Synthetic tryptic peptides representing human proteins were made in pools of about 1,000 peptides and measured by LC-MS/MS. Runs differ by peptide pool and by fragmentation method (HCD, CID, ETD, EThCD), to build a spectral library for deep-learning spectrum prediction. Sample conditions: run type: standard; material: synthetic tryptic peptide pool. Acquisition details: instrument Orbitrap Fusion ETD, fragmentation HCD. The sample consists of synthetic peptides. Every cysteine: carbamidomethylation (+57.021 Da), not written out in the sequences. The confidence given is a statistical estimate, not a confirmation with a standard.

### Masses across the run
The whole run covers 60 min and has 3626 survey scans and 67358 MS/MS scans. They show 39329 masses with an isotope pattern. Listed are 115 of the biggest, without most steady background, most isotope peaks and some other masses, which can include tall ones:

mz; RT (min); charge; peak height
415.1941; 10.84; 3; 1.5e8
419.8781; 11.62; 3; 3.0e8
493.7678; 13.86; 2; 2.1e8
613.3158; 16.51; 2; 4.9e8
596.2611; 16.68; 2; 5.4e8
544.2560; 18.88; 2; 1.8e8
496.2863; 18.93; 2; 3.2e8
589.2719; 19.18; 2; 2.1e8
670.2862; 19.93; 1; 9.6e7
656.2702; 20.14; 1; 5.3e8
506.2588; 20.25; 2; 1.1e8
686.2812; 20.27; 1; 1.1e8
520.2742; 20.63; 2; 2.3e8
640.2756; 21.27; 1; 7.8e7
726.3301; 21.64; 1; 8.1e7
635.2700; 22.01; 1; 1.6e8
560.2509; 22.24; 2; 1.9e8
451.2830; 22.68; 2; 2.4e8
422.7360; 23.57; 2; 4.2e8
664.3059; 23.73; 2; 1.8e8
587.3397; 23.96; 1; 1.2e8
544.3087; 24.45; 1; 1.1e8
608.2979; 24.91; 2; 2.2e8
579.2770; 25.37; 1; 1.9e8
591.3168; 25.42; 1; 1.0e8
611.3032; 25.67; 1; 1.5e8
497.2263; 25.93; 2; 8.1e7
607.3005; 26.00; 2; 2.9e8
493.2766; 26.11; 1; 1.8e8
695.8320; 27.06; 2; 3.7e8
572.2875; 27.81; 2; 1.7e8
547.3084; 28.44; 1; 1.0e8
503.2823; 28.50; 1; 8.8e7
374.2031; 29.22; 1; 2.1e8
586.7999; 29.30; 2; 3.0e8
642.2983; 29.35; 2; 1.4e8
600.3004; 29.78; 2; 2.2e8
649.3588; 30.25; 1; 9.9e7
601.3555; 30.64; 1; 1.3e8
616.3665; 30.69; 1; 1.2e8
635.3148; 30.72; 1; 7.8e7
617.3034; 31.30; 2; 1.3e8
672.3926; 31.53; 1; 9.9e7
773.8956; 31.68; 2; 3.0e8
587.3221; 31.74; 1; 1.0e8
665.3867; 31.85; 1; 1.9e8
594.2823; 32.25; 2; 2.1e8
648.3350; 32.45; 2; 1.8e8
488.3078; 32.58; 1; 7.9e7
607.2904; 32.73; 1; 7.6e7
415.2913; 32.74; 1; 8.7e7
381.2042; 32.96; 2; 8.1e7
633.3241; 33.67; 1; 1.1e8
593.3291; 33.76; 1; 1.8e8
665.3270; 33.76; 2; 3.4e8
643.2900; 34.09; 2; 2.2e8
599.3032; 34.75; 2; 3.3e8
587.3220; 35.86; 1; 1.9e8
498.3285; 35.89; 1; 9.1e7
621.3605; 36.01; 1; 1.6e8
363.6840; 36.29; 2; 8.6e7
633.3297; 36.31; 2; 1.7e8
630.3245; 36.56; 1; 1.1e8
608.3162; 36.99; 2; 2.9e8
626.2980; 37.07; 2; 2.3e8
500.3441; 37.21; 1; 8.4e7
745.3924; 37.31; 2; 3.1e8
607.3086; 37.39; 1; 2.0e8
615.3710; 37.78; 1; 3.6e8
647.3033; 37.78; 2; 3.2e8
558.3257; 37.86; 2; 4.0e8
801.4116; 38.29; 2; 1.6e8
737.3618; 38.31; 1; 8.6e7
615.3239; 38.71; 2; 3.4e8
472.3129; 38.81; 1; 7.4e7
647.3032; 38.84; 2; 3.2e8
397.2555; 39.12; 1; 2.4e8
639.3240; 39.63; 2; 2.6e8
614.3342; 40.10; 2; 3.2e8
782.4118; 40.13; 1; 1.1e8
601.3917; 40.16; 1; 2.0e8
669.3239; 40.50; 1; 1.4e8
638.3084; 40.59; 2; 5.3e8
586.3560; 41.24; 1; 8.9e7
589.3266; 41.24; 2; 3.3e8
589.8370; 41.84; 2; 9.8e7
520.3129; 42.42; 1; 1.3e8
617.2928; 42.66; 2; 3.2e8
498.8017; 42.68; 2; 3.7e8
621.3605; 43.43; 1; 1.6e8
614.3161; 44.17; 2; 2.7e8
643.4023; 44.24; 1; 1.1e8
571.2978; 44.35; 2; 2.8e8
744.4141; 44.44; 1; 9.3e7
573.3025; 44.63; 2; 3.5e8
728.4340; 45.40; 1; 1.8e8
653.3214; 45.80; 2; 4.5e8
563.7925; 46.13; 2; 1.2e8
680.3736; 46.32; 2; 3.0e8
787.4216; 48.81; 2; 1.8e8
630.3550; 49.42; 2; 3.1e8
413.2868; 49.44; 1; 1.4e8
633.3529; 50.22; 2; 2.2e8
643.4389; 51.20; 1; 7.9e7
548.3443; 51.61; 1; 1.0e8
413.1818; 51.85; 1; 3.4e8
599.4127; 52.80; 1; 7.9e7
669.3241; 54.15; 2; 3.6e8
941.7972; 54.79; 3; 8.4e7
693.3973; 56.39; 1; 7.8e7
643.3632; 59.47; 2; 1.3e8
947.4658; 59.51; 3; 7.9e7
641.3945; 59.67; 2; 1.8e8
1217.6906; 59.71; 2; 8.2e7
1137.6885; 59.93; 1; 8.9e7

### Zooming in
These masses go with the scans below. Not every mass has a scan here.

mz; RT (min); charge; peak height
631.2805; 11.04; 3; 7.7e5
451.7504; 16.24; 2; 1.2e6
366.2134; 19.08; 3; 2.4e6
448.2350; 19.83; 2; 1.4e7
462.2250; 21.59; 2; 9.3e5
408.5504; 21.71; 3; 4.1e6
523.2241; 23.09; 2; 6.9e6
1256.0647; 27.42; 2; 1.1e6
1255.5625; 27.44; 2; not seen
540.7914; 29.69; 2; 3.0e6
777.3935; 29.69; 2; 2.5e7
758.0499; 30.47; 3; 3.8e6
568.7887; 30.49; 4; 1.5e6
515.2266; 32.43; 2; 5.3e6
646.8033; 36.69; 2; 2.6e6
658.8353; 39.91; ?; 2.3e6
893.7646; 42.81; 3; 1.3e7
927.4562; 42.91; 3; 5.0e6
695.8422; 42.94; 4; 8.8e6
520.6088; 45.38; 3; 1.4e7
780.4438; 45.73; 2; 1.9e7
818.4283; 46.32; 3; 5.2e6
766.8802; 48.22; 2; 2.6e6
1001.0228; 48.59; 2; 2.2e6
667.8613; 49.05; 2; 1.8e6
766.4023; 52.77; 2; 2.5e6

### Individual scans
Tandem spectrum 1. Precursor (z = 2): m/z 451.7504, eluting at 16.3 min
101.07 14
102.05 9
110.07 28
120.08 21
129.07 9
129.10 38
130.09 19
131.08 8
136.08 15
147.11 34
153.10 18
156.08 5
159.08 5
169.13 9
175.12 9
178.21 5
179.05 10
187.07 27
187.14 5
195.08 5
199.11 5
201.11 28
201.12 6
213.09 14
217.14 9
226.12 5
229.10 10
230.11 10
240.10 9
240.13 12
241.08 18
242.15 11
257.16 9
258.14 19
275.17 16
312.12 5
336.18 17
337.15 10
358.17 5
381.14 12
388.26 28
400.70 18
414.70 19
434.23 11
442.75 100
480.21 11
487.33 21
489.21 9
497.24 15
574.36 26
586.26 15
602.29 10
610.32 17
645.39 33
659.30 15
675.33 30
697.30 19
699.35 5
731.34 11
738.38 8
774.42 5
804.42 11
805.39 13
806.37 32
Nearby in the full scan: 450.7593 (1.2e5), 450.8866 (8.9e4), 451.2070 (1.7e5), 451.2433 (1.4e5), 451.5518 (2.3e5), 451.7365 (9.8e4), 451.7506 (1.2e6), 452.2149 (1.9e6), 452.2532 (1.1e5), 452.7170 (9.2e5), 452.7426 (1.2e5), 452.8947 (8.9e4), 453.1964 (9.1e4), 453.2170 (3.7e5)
Ion assignments: 101.07 -> a1+; 102.05 -> immonium E; 129.10 -> y1-H2O+; 130.09 -> y1-NH3+; 147.11 -> y1+; 230.11 -> a2+; 240.10 -> b2-H2O+; 241.08 -> b2-NH3+; 257.16 -> y2-H2O+; 258.14 -> y2-NH3+; 275.17 -> y2+; 312.12 -> b3-NH3+; 388.26 -> y3+; 442.75 -> parent-H2O++; 487.33 -> y4+; 497.24 -> b5-H2O+; 574.36 -> y5+; 610.32 -> b6-H2O+; 645.39 -> y6+; 738.38 -> b7-H2O+; 774.42 -> y7+
Top candidate: QEASVLQK
ID confidence: confident

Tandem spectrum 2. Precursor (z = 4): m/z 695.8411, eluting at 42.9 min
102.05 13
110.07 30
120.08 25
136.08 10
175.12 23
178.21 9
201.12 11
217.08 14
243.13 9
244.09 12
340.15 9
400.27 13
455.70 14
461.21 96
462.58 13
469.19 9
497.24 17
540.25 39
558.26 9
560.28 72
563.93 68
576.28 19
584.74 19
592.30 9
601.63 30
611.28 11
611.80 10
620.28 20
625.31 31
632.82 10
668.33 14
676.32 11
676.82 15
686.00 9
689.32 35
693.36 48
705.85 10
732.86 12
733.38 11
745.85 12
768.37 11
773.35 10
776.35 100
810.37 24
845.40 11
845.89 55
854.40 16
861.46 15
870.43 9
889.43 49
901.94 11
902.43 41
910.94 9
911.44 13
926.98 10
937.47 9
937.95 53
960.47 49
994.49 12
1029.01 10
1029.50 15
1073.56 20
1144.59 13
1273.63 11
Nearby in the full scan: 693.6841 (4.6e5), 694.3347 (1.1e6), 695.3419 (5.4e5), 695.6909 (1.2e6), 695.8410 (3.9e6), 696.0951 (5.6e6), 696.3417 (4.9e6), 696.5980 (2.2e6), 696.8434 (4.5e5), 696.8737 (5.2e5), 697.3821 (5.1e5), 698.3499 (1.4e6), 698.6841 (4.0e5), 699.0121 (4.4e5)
Ion assignments: 102.05 -> immonium E; 110.07 -> immonium H; 136.08 -> immonium Y; 175.12 -> y1+; 201.12 -> int(LS); 217.08 -> int(TD); 243.13 -> int(LE); 244.09 -> b2+; 340.15 -> b3-NH3+; 455.70 -> b8-H2O++; 461.21 -> y4+; 469.19 -> b4-NH3+; 560.28 -> y5+; 620.28 -> b11-H2O++; 676.82 -> b12-H2O++; 689.32 -> y6+; 705.85 -> y13++; 745.85 -> b13-NH3++; 773.35 -> b7-H2O+; 776.35 -> y7+; 810.37 -> b14-NH3++; 845.40 -> b15-H2O++; 845.89 -> b15-NH3++; 854.40 -> b15++; 870.43 -> y16++; 889.43 -> y8+; 901.94 -> b16-H2O++; 902.43 -> b16-NH3++; 910.94 -> b16++; 911.44 -> b16++ 13C; 926.98 -> y17++; 937.95 -> b17-NH3++; 960.47 -> y9+; 994.49 -> b18-NH3++; 1073.56 -> y10+; 1144.59 -> y11+; 1273.63 -> y12+
Top candidate: QDLEAAYHITDIHEALALSEVGNDR
ID confidence: confident

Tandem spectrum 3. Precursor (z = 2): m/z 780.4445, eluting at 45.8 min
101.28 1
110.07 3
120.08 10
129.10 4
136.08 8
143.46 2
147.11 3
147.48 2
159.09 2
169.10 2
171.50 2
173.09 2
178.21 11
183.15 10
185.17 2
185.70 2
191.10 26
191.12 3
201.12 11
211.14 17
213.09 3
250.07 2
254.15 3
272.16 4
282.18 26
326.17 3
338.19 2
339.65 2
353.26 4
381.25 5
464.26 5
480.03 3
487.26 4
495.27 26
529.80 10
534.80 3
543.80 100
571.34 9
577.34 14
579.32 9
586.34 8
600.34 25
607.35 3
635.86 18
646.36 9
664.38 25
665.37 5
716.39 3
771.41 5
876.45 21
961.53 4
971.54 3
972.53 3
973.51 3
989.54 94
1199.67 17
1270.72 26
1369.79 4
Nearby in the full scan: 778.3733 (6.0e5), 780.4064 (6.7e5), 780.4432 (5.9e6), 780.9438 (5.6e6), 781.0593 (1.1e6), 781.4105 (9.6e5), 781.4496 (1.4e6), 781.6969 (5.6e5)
Ion assignments: 110.07 -> immonium H; 173.09 -> y2-H2O+; 183.15 -> int(LP-CO); 185.17 -> a2+; 191.10 -> y2+; 201.12 -> int(LS); 211.14 -> int(LP); 213.09 -> int(PD); 272.16 -> y3-H2O+; 282.18 -> int(PLA); 326.17 -> int(PDL); 338.19 -> int(HLS); 381.25 -> int(PLAV); 464.26 -> b4+; 495.27 -> b9++; 534.80 -> b10-H2O++; 543.80 -> b10++; 571.34 -> y6+; 577.34 -> b5+; 600.34 -> b11++; 607.35 -> int(PDLPLA); 635.86 -> b12++; 646.36 -> b6-H2O+; 664.38 -> b6+; 665.37 -> b6+ 13C; 876.45 -> b8+; 961.53 -> a9+; 971.54 -> b9-H2O+; 972.53 -> b9-H2O+ 13C; 989.54 -> b9+; 1199.67 -> b11+; 1270.72 -> b12+; 1369.79 -> b13+
Top candidate: VLNHLSPDLPLAVTA
ID confidence: confident

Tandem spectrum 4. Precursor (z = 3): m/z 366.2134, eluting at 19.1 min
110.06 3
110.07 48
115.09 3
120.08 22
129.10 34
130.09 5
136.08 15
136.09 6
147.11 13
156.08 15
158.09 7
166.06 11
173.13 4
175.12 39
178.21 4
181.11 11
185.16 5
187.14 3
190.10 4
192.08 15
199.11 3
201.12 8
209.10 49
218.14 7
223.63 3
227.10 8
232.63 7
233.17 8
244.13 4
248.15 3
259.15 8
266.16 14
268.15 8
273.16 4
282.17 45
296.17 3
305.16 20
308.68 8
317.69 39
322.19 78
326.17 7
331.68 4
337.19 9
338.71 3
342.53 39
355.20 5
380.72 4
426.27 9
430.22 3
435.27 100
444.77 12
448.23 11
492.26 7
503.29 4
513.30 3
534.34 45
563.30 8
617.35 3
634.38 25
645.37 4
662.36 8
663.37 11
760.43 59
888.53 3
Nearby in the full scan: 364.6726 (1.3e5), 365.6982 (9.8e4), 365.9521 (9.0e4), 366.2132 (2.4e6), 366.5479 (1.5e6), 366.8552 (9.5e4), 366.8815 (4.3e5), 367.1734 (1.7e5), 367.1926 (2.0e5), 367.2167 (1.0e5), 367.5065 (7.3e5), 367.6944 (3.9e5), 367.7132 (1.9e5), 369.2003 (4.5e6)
Ion assignments: 110.07 -> immonium H; 120.08 -> immonium F; 158.09 -> y1-NH3+; 175.12 -> y1+; 181.11 -> a2+; 199.11 -> int(PE-CO); 209.10 -> b2+; 218.14 -> y3++; 227.10 -> int(PE); 266.16 -> int(HK); 305.16 -> y2-NH3+; 322.19 -> y2+; 326.17 -> int(PEV); 331.68 -> b6++; 337.19 -> b3+; 342.53 -> y8+++; 355.20 -> int(KPE); 380.72 -> y6++; 435.27 -> y3+; 444.77 -> y7++; 492.26 -> int(HKPE); 513.30 -> y8++; 534.34 -> y4+; 563.30 -> b5+; 645.37 -> y5-H2O+; 662.36 -> b6+; 663.37 -> y5+; 760.43 -> y6+; 888.53 -> y7+
Top candidate: AHKPEVIFR
ID confidence: confident

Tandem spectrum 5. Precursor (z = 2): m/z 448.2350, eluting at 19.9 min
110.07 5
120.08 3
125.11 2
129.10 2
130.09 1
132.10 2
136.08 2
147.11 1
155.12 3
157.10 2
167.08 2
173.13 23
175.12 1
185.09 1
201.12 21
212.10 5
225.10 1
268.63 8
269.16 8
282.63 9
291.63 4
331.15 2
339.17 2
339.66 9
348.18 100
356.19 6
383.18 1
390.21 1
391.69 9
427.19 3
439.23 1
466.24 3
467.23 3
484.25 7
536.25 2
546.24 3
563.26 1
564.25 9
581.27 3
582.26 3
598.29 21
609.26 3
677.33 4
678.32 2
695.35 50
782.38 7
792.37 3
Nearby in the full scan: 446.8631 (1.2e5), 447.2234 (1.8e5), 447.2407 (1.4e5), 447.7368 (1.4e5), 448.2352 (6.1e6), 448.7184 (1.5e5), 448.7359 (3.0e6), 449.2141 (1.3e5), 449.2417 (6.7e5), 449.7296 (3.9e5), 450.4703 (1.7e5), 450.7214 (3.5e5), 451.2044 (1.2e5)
Ion assignments: 110.07 -> immonium H; 132.10 -> y1+; 157.10 -> int(SP-CO); 167.08 -> int(SP-H2O); 173.13 -> a2+; 185.09 -> int(SP); 201.12 -> b2+; 212.10 -> int(PN); 225.10 -> int(SH); 269.16 -> y2+; 339.17 -> y6-H2O++; 339.66 -> y6-NH3++; 348.18 -> y6++; 356.19 -> y3+; 383.18 -> y7-NH3++; 391.69 -> y7++; 427.19 -> int(SPNQ); 439.23 -> parent-H2O++; 466.24 -> y4-H2O+; 467.23 -> y4-NH3+; 484.25 -> y4+; 564.25 -> int(PNQSH); 581.27 -> y5-NH3+; 598.29 -> y5+; 677.33 -> y6-H2O+; 678.32 -> y6-NH3+; 695.35 -> y6+; 782.38 -> y7+
Top candidate: LSPNQSHL
ID confidence: confident

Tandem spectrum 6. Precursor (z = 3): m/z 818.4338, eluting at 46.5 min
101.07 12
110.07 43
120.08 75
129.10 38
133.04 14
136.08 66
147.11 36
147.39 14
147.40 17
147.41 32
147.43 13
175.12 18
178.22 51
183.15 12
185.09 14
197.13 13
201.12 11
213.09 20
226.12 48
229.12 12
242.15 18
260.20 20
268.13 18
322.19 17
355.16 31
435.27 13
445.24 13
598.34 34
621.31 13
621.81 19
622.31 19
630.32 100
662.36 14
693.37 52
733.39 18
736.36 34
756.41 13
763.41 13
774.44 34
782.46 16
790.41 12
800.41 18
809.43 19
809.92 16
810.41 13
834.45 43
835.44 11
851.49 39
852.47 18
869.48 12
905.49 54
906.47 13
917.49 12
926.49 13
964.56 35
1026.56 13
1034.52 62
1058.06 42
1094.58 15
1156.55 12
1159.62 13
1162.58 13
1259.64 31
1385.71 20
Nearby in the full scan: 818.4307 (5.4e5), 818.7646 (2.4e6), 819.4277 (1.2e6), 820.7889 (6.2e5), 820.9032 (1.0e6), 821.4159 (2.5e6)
Ion assignments: 101.07 -> immonium Q; 110.07 -> immonium H; 129.10 -> y1-H2O+; 133.04 -> immonium C(cam); 136.08 -> immonium Y; 147.11 -> y1+; 185.09 -> int(PD-CO); 201.12 -> int(SL); 213.09 -> int(PD); 226.12 -> int(PQ); 260.20 -> y2+; 322.19 -> b3+; 355.16 -> int(PQE); 435.27 -> b4+; 598.34 -> b5+; 621.31 -> y11-H2O++; 621.81 -> y11-NH3++; 622.31 -> y11-NH3++ 13C; 630.32 -> y11++; 662.36 -> y5+; 733.39 -> y6+; 736.36 -> y13++; 782.46 -> b7+; 834.45 -> y7+; 835.44 -> y7+ 13C; 851.49 -> b8-H2O+; 869.48 -> b8+; 905.49 -> y8+; 964.56 -> b9-H2O+; 1034.52 -> y9+; 1162.58 -> y10+; 1259.64 -> y11+
Top candidate: IAHLYIASLPDPQEATACLELK
ID confidence: fairly confident

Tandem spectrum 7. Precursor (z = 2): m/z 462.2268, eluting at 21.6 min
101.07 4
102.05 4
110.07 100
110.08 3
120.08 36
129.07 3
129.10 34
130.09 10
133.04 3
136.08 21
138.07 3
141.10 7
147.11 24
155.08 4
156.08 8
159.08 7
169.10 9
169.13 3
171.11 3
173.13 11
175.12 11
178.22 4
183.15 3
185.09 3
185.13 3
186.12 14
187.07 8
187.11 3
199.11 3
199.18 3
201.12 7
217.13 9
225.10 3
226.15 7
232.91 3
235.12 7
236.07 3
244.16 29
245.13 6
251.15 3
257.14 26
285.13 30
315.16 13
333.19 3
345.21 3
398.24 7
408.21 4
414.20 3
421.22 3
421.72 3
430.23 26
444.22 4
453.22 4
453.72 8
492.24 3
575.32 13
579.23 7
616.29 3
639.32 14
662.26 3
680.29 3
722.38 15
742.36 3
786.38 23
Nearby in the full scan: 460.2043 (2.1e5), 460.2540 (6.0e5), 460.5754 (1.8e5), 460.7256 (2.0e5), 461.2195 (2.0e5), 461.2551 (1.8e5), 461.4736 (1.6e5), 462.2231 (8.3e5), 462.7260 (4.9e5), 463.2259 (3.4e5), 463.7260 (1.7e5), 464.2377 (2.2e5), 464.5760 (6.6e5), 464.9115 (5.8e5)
Ion assignments: 110.07 -> immonium H; 120.08 -> immonium F; 129.10 -> y1-H2O+; 130.09 -> y1-NH3+; 147.11 -> y1+; 171.11 -> int(TP-CO); 199.11 -> int(TP); 226.15 -> y2-H2O+; 244.16 -> y2+; 257.14 -> a2+; 285.13 -> b2+; 345.21 -> y3+; 414.20 -> b3-H2O+; 430.23 -> parent-CH4SO++; 453.22 -> parent-H2O++; 492.24 -> y4+; 575.32 -> y5-CH4SO+; 579.23 -> b4+; 616.29 -> b5-CH4SO+; 639.32 -> y5+; 680.29 -> b5+; 722.38 -> y6-CH4SO+; 786.38 -> y6+
Top candidate: HFFM[Oxidation]TPK
ID confidence: confident

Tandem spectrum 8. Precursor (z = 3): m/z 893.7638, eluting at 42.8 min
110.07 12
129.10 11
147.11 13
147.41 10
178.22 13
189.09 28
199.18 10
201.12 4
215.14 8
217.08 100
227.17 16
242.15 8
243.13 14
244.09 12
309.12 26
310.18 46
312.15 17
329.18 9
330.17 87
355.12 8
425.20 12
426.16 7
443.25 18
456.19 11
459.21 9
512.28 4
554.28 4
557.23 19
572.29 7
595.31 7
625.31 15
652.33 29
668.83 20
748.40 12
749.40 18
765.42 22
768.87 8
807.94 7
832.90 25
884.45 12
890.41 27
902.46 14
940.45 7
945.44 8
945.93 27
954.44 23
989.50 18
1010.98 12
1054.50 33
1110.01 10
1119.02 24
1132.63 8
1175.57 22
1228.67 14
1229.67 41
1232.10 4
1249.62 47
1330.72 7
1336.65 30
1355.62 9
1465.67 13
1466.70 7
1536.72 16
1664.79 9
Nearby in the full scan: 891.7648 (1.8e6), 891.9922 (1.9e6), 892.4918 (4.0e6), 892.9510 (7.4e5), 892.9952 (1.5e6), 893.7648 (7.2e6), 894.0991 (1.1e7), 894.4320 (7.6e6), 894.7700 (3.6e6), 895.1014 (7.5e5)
Ion assignments: 110.07 -> immonium H; 129.10 -> y1-H2O+; 147.11 -> y1+; 189.09 -> a2+; 199.18 -> int(IL-CO); 201.12 -> int(SL); 215.14 -> int(EI-CO); 217.08 -> b2+; 227.17 -> int(IL); 242.15 -> int(LQ); 243.13 -> int(EI); 244.09 -> int(QD); 310.18 -> y2+; 312.15 -> b3-H2O+; 329.18 -> int(SLQ); 330.17 -> b3+; 425.20 -> y3+; 443.25 -> b4+; 554.28 -> b5-H2O+; 572.29 -> b5+; 595.31 -> y5+; 625.31 -> y11++; 652.33 -> y6+; 668.83 -> y12++; 765.42 -> y7+; 768.87 -> y14++; 832.90 -> y16++; 884.45 -> y8-H2O+; 890.41 -> y17++; 902.46 -> y8+; 945.44 -> y18-H2O++; 945.93 -> y18-NH3++; 954.44 -> y18++; 989.50 -> y9+; 1010.98 -> y19++; 1054.50 -> y20++; 1110.01 -> y21-H2O++; 1119.02 -> y21++; 1175.57 -> y22++; 1232.10 -> y23++; 1249.62 -> y11+; 1336.65 -> y12+; 1465.67 -> y13+; 1466.70 -> y13+ 13C; 1536.72 -> y14+; 1664.79 -> y16+
Top candidate: SEILESLQDGAAESPYSHLGGIDYK
ID confidence: confident

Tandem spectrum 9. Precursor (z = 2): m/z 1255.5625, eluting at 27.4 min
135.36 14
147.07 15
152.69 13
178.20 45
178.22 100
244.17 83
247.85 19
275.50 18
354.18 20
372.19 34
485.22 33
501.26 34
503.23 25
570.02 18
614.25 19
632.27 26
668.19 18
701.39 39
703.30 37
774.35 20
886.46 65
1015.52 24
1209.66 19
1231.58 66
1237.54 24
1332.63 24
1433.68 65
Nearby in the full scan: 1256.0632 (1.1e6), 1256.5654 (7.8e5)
Ion assignments: 244.17 -> y2+; 354.18 -> b5-H2O+; 372.19 -> b5+; 485.22 -> b6-H2O+; 501.26 -> y4+; 503.23 -> b6+; 701.39 -> y6+; 703.30 -> b8+; 774.35 -> b9+; 886.46 -> y8+; 1015.52 -> y9+; 1231.58 -> y11+; 1332.63 -> y12+; 1433.68 -> y13+
Top candidate: AAASAMAEASSETTSEEGQSIQEPK
ID confidence: confident

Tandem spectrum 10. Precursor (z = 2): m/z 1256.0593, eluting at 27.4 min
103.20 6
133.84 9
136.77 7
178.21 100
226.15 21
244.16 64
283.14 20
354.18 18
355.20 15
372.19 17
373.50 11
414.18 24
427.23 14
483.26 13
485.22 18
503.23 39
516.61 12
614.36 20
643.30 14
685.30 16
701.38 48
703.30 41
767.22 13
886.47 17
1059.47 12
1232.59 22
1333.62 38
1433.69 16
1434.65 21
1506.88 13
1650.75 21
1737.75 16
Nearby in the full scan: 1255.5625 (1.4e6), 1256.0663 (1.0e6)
Ion assignments: 226.15 -> y2-H2O+; 244.16 -> y2+; 283.14 -> b4-H2O+; 354.18 -> b5-H2O+; 355.20 -> y3-H2O+; 372.19 -> b5+; 483.26 -> y4-H2O+; 485.22 -> b6-H2O+; 503.23 -> b6+; 614.36 -> y5+; 685.30 -> b8-H2O+; 701.38 -> y6+; 703.30 -> b8+; 1059.47 -> b12-H2O+; 1232.59 -> y11+; 1333.62 -> y12+; 1434.65 -> y13+; 1650.75 -> y15+; 1737.75 -> y16+
Top candidate: AAASAMAEASSETTSEEGQ[Deamidated]SIQEPK
ID confidence: doubtful

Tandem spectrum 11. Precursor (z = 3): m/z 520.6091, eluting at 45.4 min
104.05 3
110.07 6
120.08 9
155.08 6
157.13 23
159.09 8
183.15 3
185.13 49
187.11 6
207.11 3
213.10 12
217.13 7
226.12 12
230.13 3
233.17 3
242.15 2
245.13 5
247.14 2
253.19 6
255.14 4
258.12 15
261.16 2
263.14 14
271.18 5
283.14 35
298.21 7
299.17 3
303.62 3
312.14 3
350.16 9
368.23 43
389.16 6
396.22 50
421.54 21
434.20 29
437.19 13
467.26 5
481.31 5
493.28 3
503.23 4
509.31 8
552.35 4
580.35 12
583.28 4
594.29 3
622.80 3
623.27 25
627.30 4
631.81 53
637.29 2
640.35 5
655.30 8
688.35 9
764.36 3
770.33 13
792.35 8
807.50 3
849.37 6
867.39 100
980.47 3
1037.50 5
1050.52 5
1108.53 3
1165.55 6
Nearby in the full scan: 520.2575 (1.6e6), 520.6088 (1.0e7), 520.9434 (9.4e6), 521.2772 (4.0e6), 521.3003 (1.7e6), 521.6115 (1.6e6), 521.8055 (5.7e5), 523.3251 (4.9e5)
Ion assignments: 110.07 -> immonium H; 120.08 -> immonium F; 155.08 -> int(PG); 157.13 -> a2+; 159.09 -> immonium W; 185.13 -> b2+; 213.10 -> y2+; 217.13 -> int(PF-CO); 226.12 -> int(PGA); 242.15 -> int(AGI); 245.13 -> int(PF); 283.14 -> int(PGAG); 298.21 -> b3+; 299.17 -> int(GAGI); 312.14 -> y5++; 350.16 -> y3+; 396.22 -> int(PGAGI); 421.54 -> y12+++; 434.20 -> y7++; 437.19 -> y4+; 493.28 -> int(PGAGIP); 583.28 -> y11++; 622.80 -> y12-H2O++; 623.27 -> y5+; 631.81 -> y12++; 655.30 -> int(PFWSH); 688.35 -> y13++; 770.33 -> y6+; 792.35 -> int(PFWSHH); 867.39 -> y7+; 980.47 -> y8+; 1037.50 -> y9+; 1108.53 -> y10+; 1165.55 -> y11+
Top candidate: LALPGAGIPFWSHHG
ID confidence: confident

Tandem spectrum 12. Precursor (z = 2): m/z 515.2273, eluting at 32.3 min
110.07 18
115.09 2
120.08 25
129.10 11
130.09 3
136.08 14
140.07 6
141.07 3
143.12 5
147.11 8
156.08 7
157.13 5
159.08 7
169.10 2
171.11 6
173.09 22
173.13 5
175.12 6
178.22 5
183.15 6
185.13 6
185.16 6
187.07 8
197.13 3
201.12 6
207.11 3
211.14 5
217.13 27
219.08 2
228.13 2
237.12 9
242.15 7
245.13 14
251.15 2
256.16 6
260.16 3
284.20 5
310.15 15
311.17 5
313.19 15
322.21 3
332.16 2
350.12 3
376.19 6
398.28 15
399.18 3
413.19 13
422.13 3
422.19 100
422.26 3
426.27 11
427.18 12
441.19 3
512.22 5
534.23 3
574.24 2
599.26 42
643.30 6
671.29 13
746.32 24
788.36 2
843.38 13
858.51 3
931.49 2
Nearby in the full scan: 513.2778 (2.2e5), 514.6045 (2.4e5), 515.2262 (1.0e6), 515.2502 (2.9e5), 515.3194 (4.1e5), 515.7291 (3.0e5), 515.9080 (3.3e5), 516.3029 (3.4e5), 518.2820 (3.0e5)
Ion assignments: 110.07 -> immonium H; 120.08 -> immonium F; 159.08 -> a2+; 173.09 -> y2+; 187.07 -> b2+; 217.13 -> int(PF-CO); 245.13 -> int(PF); 310.15 -> y3+; 332.16 -> int(PFS); 422.19 -> y8++; 427.18 -> int(SAMH); 441.19 -> y4+; 512.22 -> y5+; 534.23 -> int(PFSAM); 599.26 -> y6+; 671.29 -> int(PFSAMH); 746.32 -> y7+; 843.38 -> y8+
Top candidate: ADPFSAMHPG
ID confidence: confident

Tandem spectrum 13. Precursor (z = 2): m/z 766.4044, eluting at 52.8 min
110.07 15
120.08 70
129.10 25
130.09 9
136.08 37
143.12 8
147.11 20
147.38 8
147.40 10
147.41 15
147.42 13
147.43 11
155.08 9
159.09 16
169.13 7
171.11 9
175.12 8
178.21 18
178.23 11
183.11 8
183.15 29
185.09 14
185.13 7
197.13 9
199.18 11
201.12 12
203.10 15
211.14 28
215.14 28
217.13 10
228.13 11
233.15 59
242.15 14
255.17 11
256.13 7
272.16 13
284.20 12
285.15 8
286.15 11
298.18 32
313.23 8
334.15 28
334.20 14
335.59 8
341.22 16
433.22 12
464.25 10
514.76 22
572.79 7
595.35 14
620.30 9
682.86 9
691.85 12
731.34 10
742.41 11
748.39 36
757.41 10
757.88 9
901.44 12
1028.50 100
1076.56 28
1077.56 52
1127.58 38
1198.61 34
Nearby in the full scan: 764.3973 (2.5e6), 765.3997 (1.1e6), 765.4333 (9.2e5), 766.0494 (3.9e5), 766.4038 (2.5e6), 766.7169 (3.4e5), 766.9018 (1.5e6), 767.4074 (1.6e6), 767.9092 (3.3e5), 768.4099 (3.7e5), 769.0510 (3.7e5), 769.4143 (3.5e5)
Ion assignments: 120.08 -> immonium F; 143.12 -> int(VA-CO); 171.11 -> int(VA); 183.11 -> int(SL-H2O); 183.15 -> a2+; 185.09 -> int(PS); 201.12 -> int(SL); 203.10 -> int(TT); 211.14 -> b2+; 215.14 -> y2-H2O+; 233.15 -> y2+; 272.16 -> int(VAT); 298.18 -> b3+; 334.20 -> y3+; 464.25 -> b5-H2O+; 595.35 -> b6+; 742.41 -> b7+; 757.88 -> parent-NH3++; 1028.50 -> b10+; 1127.58 -> b11+; 1198.61 -> b12+
Top candidate: LPSPSLFGNDVATTL
ID confidence: confident

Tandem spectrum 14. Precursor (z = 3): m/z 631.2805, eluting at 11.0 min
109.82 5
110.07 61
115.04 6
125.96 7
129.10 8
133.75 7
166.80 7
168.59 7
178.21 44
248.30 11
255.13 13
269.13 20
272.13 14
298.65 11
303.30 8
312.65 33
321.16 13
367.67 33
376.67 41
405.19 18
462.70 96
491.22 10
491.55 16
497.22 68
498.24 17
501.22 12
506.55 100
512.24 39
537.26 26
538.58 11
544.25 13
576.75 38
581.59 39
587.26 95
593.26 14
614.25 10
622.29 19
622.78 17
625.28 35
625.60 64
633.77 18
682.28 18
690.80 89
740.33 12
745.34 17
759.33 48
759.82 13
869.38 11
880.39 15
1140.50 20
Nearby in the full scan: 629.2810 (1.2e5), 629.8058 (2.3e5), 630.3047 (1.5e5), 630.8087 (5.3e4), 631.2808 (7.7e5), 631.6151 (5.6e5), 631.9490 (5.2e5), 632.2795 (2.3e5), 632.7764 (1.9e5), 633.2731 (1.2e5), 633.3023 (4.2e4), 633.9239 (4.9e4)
Ion assignments: 110.07 -> immonium H; 269.13 -> b4++; 272.13 -> b2+; 312.65 -> b5++; 367.67 -> b6-H2O++; 376.67 -> b6++; 405.19 -> b7++; 462.70 -> b8++; 512.24 -> y4+; 537.26 -> b4+; 576.75 -> b10++; 625.28 -> parent-H2O+++; 625.60 -> parent-NH3+++; 633.77 -> b11++; 682.28 -> b12-NH3++; 690.80 -> b12++; 740.33 -> y6+; 759.33 -> b13++; 869.38 -> y7+; 880.39 -> b15++; 1140.50 -> y10+
Top candidate: RDQHSQGDVENNHIEN
ID confidence: confident

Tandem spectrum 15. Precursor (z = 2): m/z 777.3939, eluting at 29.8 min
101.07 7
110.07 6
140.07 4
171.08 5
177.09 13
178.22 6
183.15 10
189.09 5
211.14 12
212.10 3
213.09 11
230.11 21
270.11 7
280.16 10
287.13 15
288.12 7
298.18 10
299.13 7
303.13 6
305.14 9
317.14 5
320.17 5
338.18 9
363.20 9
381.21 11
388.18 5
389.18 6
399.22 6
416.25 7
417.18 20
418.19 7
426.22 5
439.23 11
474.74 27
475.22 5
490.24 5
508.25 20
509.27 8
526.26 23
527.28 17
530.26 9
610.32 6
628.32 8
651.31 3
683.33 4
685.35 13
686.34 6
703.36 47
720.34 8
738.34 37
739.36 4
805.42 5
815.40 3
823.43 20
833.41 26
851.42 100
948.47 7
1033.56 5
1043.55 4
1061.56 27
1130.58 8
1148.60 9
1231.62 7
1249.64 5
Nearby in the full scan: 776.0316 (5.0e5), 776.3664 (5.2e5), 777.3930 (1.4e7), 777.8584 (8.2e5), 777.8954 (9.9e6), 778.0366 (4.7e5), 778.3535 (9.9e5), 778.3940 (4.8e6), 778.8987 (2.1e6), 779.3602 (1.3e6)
Ion assignments: 101.07 -> immonium Q; 110.07 -> immonium H; 171.08 -> int(TS-H2O); 177.09 -> y2+; 183.15 -> int(IP-CO); 189.09 -> int(TS); 211.14 -> int(IP); 212.10 -> int(TQ-H2O); 213.09 -> int(PD); 230.11 -> int(TQ); 280.16 -> int(PLS-H2O); 287.13 -> y3-H2O+; 288.12 -> y3-NH3+; 298.18 -> int(PLS); 299.13 -> int(STQ-H2O); 305.14 -> y3+; 317.14 -> int(STQ); 320.17 -> b3-H2O+; 338.18 -> b3+; 388.18 -> y4-H2O+; 399.22 -> int(PLST); 418.19 -> int(STQT); 426.22 -> b8++; 439.23 -> b4+; 474.74 -> b9++; 508.25 -> b5-H2O+; 526.26 -> b5+; 527.28 -> int(PLSTQ); 628.32 -> int(PLSTQT); 685.35 -> y7-H2O+; 686.34 -> y7-NH3+; 703.36 -> y7+; 720.34 -> b7-H2O+; 738.34 -> b7+; 823.43 -> a8+; 833.41 -> b8-H2O+; 851.42 -> b8+; 1033.56 -> a10+; 1043.55 -> b10-H2O+; 1061.56 -> b10+; 1130.58 -> b11-H2O+; 1148.60 -> b11+; 1231.62 -> b12-H2O+; 1249.64 -> b12+
Top candidate: ISHTSPDIPLSTQTG
ID confidence: confident

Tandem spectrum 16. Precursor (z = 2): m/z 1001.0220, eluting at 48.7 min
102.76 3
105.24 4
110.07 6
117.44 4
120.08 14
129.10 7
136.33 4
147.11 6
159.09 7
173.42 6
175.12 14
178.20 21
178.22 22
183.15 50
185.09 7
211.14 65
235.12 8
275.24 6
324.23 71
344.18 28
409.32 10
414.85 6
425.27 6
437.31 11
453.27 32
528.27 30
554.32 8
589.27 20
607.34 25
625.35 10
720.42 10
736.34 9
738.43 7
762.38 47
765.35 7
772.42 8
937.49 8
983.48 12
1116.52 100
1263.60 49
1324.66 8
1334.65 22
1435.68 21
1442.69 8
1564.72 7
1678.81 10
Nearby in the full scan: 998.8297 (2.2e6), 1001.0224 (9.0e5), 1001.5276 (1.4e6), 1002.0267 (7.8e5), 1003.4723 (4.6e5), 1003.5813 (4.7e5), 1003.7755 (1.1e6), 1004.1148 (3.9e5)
Ion assignments: 110.07 -> immonium H; 120.08 -> immonium F; 183.15 -> a2+; 185.09 -> int(PS); 211.14 -> b2+; 235.12 -> int(PH); 324.23 -> b3+; 344.18 -> y3+; 409.32 -> a4+; 437.31 -> b4+; 453.27 -> int(PILE); 528.27 -> y5+; 554.32 -> int(PILET); 589.27 -> int(PAGEPH); 625.35 -> int(PILETA); 720.42 -> b7-H2O+; 738.43 -> b7+; 762.38 -> y7+; 1116.52 -> y11+; 1263.60 -> y12+; 1435.68 -> y14+; 1564.72 -> y15+
Top candidate: LPILETAFPAGEPHPSPLD
ID confidence: confident

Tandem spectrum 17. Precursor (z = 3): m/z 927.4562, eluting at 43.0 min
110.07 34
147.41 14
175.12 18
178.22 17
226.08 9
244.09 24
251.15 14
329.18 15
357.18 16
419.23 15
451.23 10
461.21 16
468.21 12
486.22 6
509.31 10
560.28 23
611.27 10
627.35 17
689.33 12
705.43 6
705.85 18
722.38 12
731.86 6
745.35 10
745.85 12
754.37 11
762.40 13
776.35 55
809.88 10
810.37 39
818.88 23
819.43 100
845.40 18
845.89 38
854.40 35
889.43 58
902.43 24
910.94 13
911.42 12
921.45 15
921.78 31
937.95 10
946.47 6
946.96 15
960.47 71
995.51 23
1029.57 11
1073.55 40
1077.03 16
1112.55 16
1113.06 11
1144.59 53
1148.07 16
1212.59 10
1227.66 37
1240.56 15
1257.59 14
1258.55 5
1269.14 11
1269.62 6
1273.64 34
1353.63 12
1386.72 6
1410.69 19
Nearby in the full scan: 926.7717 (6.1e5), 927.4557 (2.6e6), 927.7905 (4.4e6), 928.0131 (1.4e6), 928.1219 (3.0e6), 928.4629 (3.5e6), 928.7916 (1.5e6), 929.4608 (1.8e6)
The same neutral mass as scan 2, at another charge and at about the same time. The peaks in common include scan 2's y6+, y7+, y8+, y9+, y10+, y11+, y12+ and y13++.
Ion assignments: 110.07 -> immonium H; 175.12 -> y1+; 226.08 -> b2-H2O+; 244.09 -> b2+; 251.15 -> int(HI); 329.18 -> a3+; 357.18 -> b3+; 451.23 -> int(IHEA); 461.21 -> y4+; 468.21 -> b4-H2O+; 486.22 -> b4+; 560.28 -> y5+; 611.27 -> b6-NH3+; 689.33 -> y6+; 705.85 -> y13++; 745.35 -> b13-H2O++; 745.85 -> b13-NH3++; 754.37 -> b13++; 762.40 -> y14++; 776.35 -> y7+; 809.88 -> b14-H2O++; 810.37 -> b14-NH3++; 818.88 -> b14++; 845.40 -> b15-H2O++; 845.89 -> b15-NH3++; 854.40 -> b15++; 889.43 -> y8+; 902.43 -> b16-NH3++; 910.94 -> b16++; 921.45 -> parent-H2O+++; 921.78 -> parent-NH3+++; 937.95 -> b17-NH3++; 946.47 -> b17++; 960.47 -> y9+; 995.51 -> y18++; 1073.55 -> y10+; 1077.03 -> y19++; 1112.55 -> y20++; 1113.06 -> y20++ 13C; 1144.59 -> y11+; 1148.07 -> y21++; 1212.59 -> y22++; 1240.56 -> b11-NH3+; 1257.59 -> b11+; 1269.14 -> y23++; 1269.62 -> y23++ 13C; 1273.64 -> y12+; 1353.63 -> b12-NH3+; 1410.69 -> y13+
Top candidate: QDLEAAYHITDIHEALALSEVGNDR
ID confidence: confident

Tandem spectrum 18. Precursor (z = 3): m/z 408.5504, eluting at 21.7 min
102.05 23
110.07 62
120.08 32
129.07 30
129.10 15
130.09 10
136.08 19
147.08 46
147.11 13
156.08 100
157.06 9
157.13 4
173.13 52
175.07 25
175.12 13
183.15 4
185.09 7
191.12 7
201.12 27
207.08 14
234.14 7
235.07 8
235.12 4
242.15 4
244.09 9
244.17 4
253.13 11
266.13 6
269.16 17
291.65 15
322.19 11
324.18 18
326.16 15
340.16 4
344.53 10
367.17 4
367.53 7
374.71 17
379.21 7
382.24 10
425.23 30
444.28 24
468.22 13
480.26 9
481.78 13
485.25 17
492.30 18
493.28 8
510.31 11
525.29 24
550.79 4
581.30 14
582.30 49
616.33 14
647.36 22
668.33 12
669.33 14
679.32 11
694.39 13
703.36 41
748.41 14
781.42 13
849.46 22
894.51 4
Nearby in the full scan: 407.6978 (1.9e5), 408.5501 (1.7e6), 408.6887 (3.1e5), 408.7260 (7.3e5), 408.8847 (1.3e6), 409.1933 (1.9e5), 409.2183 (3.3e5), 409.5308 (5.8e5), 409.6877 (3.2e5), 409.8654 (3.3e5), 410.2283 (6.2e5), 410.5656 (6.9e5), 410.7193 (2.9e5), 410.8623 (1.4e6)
Ion assignments: 110.07 -> immonium H; 147.08 -> a2+; 156.08 -> y1+; 157.06 -> b2-H2O+; 173.13 -> int(SL-CO); 175.07 -> b2+; 201.12 -> int(SL); 242.15 -> int(QI); 244.09 -> b3-H2O+; 266.13 -> int(HQ); 269.16 -> y2+; 324.18 -> y5++; 340.16 -> int(TTH); 367.17 -> int(THQ); 374.71 -> y6++; 379.21 -> int(HQI); 382.24 -> y3+; 425.23 -> y7++; 468.22 -> int(TTHQ); 480.26 -> int(THQI); 481.78 -> y8++; 492.30 -> y4-H2O+; 493.28 -> y4-NH3+; 510.31 -> y4+; 525.29 -> y9++; 647.36 -> y5+; 748.41 -> y6+; 849.46 -> y7+
Top candidate: SSSLTTHQIIH
ID confidence: confident

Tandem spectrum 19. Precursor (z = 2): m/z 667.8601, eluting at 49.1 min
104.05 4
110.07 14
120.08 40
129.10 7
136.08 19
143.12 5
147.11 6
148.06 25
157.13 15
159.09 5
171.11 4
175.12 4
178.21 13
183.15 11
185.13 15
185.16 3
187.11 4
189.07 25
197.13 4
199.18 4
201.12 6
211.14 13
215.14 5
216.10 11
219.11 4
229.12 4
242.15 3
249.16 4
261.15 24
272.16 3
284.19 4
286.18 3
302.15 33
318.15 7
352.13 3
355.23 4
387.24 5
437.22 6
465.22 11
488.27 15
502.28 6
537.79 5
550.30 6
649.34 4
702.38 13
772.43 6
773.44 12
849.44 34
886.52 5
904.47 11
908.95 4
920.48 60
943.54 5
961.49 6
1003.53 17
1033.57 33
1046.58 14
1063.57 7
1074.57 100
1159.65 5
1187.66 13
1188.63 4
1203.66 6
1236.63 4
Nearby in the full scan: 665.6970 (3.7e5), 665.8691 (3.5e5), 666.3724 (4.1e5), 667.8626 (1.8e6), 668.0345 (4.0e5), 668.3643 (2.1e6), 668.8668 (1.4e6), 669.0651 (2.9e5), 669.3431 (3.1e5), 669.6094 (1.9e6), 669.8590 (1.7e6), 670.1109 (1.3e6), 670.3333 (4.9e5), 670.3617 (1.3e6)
Ion assignments: 104.05 -> immonium M; 120.08 -> immonium F; 143.12 -> int(GL-CO); 148.06 -> y1+; 157.13 -> int(LA-CO); 171.11 -> int(GL); 185.13 -> int(LA); 189.07 -> b2+; 219.11 -> int(AF); 261.15 -> y2+; 284.19 -> int(GLL); 302.15 -> b3+; 355.23 -> int(GLLA); 502.28 -> b9++; 537.79 -> b10++; 702.38 -> y6+; 772.43 -> b7-NH3+; 849.44 -> y7+; 904.47 -> b8+; 920.48 -> y8+; 1003.53 -> b9+; 1033.57 -> y9+; 1046.58 -> a10+; 1074.57 -> b10+; 1159.65 -> a11+; 1187.66 -> b11+; 1203.66 -> y11+
Top candidate: MGLLAFRDVALE
ID confidence: confident

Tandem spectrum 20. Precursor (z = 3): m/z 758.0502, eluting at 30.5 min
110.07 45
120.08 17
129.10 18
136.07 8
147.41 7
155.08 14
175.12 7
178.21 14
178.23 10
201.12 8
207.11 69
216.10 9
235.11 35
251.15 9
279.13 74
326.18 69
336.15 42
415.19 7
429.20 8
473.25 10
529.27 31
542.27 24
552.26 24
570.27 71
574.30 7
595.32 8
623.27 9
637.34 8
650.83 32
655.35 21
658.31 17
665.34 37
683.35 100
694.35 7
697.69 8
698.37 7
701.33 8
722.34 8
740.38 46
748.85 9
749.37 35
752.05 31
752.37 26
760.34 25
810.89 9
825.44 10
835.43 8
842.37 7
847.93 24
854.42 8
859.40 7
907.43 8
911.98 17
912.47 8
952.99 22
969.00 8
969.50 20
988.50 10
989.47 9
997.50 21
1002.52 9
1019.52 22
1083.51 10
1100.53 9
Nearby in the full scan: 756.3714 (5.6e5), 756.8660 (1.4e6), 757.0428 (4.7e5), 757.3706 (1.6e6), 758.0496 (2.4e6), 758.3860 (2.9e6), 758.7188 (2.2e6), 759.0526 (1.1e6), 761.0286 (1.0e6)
Ion assignments: 110.07 -> immonium H; 120.08 -> immonium F; 136.07 -> immonium Y; 155.08 -> int(GP); 201.12 -> int(SL); 207.11 -> a2+; 216.10 -> int(SQ); 235.11 -> b2+; 279.13 -> y2+; 336.15 -> y3+; 623.27 -> y6+; 650.83 -> b12++; 694.35 -> a7+; 698.37 -> b13-H2O++; 722.34 -> b7+; 752.05 -> parent-H2O+++; 752.37 -> parent-NH3+++; 810.89 -> y15-NH3++; 825.44 -> b15++; 835.43 -> b8+; 847.93 -> y16++; 859.40 -> y8+; 911.98 -> y17++; 912.47 -> y17++ 13C; 969.00 -> b18++; 988.50 -> b19-H2O++; 997.50 -> b19++; 1019.52 -> y19++; 1083.51 -> y10-NH3+; 1100.53 -> y10+
Top candidate: SFSQKGSLISHQLVHTGEGPY
ID confidence: confident

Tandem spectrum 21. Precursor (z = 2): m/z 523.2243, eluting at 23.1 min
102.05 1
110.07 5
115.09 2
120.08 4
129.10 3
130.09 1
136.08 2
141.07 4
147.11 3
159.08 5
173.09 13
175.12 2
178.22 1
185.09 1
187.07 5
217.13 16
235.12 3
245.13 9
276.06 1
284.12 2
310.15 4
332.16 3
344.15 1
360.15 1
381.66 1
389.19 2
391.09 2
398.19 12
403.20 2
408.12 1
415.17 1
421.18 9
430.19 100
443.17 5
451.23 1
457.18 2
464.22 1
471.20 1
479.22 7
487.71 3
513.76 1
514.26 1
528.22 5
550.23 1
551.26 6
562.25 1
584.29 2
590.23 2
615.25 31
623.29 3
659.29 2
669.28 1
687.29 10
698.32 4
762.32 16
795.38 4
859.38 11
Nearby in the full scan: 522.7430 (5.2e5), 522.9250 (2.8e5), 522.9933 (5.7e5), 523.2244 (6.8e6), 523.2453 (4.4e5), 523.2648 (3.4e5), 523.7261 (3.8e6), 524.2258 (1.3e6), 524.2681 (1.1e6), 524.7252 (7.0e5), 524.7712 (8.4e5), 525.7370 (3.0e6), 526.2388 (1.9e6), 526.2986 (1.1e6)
Against scan 12, the neutral mass is about 15.99 Da heavier. The peaks in common include scan 12's b2+, y2+ and y3+. Shifted by that mass: that scan's y4+ to 457.18, y5+ to 528.22, y6+ to 615.25, y7+ to 762.32, y8+ to 859.38.
Ion assignments: 110.07 -> immonium H; 120.08 -> immonium F; 159.08 -> a2+; 173.09 -> y2+; 187.07 -> b2+; 217.13 -> int(PF-CO); 235.12 -> int(HP); 245.13 -> int(PF); 284.12 -> b3+; 310.15 -> y3+; 332.16 -> int(PFS); 360.15 -> int(DPF); 381.66 -> y7++; 398.19 -> y8-CH4SO++; 403.20 -> int(PFSA); 421.18 -> y8-H2O++; 430.19 -> y8++; 443.17 -> int(SAM[Oxidation]H); 457.18 -> y4+; 464.22 -> y5-CH4SO+; 487.71 -> y9++; 528.22 -> y5+; 550.23 -> int(PFSAM[Oxidation]); 551.26 -> y6-CH4SO+; 615.25 -> y6+; 687.29 -> int(PFSAM[Oxidation]H); 698.32 -> y7-CH4SO+; 762.32 -> y7+; 795.38 -> y8-CH4SO+; 859.38 -> y8+
Top candidate: ADPFSAM[Oxidation]HPG
ID confidence: confident

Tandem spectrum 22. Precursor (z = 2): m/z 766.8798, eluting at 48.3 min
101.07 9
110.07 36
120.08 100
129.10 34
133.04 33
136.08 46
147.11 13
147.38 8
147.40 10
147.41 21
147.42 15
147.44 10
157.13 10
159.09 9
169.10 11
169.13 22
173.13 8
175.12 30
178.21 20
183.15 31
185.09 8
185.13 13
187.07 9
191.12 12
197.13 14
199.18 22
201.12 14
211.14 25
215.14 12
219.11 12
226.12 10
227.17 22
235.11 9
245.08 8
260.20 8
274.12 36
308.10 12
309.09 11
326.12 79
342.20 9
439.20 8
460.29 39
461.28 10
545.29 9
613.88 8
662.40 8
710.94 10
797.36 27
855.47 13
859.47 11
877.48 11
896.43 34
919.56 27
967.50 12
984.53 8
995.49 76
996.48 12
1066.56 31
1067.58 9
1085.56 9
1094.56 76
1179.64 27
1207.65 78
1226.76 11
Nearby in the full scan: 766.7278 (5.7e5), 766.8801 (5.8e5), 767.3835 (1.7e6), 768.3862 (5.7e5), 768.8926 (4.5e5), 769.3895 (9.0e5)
Ion assignments: 120.08 -> immonium F; 133.04 -> immonium C(cam); 136.08 -> immonium Y; 191.12 -> a2+; 219.11 -> b2+; 308.10 -> y2-H2O+; 326.12 -> y2+; 797.36 -> b7+; 896.43 -> b8+; 967.50 -> a9+; 995.49 -> b9+; 996.48 -> b9+ 13C; 1066.56 -> a10+; 1067.58 -> a10+ 13C; 1094.56 -> b10+; 1179.64 -> a11+; 1207.65 -> b11+
Top candidate: FAYGRSDVVVLCF
ID confidence: confident

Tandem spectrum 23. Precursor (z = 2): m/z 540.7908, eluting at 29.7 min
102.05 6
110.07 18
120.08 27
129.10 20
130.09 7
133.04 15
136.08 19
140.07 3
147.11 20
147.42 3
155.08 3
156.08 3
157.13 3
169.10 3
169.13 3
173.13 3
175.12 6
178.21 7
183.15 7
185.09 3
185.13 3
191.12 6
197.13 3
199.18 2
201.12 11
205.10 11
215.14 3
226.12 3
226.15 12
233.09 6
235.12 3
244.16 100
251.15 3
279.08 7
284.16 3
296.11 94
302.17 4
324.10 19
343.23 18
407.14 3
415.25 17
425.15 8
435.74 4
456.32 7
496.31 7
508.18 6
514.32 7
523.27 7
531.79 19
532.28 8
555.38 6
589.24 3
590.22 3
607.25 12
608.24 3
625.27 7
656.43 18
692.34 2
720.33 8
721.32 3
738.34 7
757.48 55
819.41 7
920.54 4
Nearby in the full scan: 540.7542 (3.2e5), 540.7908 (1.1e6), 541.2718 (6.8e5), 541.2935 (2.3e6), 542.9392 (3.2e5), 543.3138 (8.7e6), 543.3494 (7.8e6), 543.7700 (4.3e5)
Ion assignments: 129.10 -> y1-H2O+; 130.09 -> y1-NH3+; 133.04 -> a1+; 136.08 -> immonium Y; 147.11 -> y1+; 169.13 -> int(VP-CO); 173.13 -> int(TV-CO); 197.13 -> int(VP); 201.12 -> int(TV); 226.15 -> y2-H2O+; 244.16 -> y2+; 284.16 -> int(TTV-H2O); 296.11 -> a2+; 302.17 -> int(TTV); 324.10 -> b2+; 343.23 -> y3+; 407.14 -> b3-H2O+; 415.25 -> int(TTVI); 425.15 -> b3+; 456.32 -> y4+; 508.18 -> b4-H2O+; 531.79 -> parent-H2O++; 532.28 -> parent-NH3++; 607.25 -> b5-H2O+; 625.27 -> b5+; 656.43 -> y6+; 720.33 -> b6-H2O+; 721.32 -> b6-H2O+ 13C; 738.34 -> b6+; 757.48 -> y7+; 819.41 -> b7-H2O+; 920.54 -> y8+
Top candidate: CYTTVIVPK
ID confidence: confident

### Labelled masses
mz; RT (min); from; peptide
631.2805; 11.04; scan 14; RDQHSQGDVENNHIEN
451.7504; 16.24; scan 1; QEASVLQK
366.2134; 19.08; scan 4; AHKPEVIFR
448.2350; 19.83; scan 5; LSPNQSHL
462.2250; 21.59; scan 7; HFFM[Oxidation]TPK
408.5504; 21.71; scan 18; SSSLTTHQIIH
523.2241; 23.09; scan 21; ADPFSAM[Oxidation]HPG
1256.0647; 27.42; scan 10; AAASAMAEASSETTSEEGQ[Deamidated]SIQEPK (only a guess)
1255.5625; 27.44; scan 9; AAASAMAEASSETTSEEGQSIQEPK
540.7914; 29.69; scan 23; CYTTVIVPK
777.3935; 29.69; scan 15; ISHTSPDIPLSTQTG
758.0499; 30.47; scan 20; SFSQKGSLISHQLVHTGEGPY
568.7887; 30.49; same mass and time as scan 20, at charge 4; SFSQKGSLISHQLVHTGEGPY
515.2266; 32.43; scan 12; ADPFSAMHPG
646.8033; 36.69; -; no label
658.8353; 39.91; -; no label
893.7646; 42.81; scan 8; SEILESLQDGAAESPYSHLGGIDYK
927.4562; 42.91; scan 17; QDLEAAYHITDIHEALALSEVGNDR
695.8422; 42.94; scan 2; QDLEAAYHITDIHEALALSEVGNDR
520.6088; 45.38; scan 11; LALPGAGIPFWSHHG
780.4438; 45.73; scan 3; VLNHLSPDLPLAVTA
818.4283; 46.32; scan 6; IAHLYIASLPDPQEATACLELK
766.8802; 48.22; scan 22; FAYGRSDVVVLCF
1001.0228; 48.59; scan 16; LPILETAFPAGEPHPSPLD
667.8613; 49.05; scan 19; MGLLAFRDVALE
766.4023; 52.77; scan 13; LPSPSLFGNDVATTL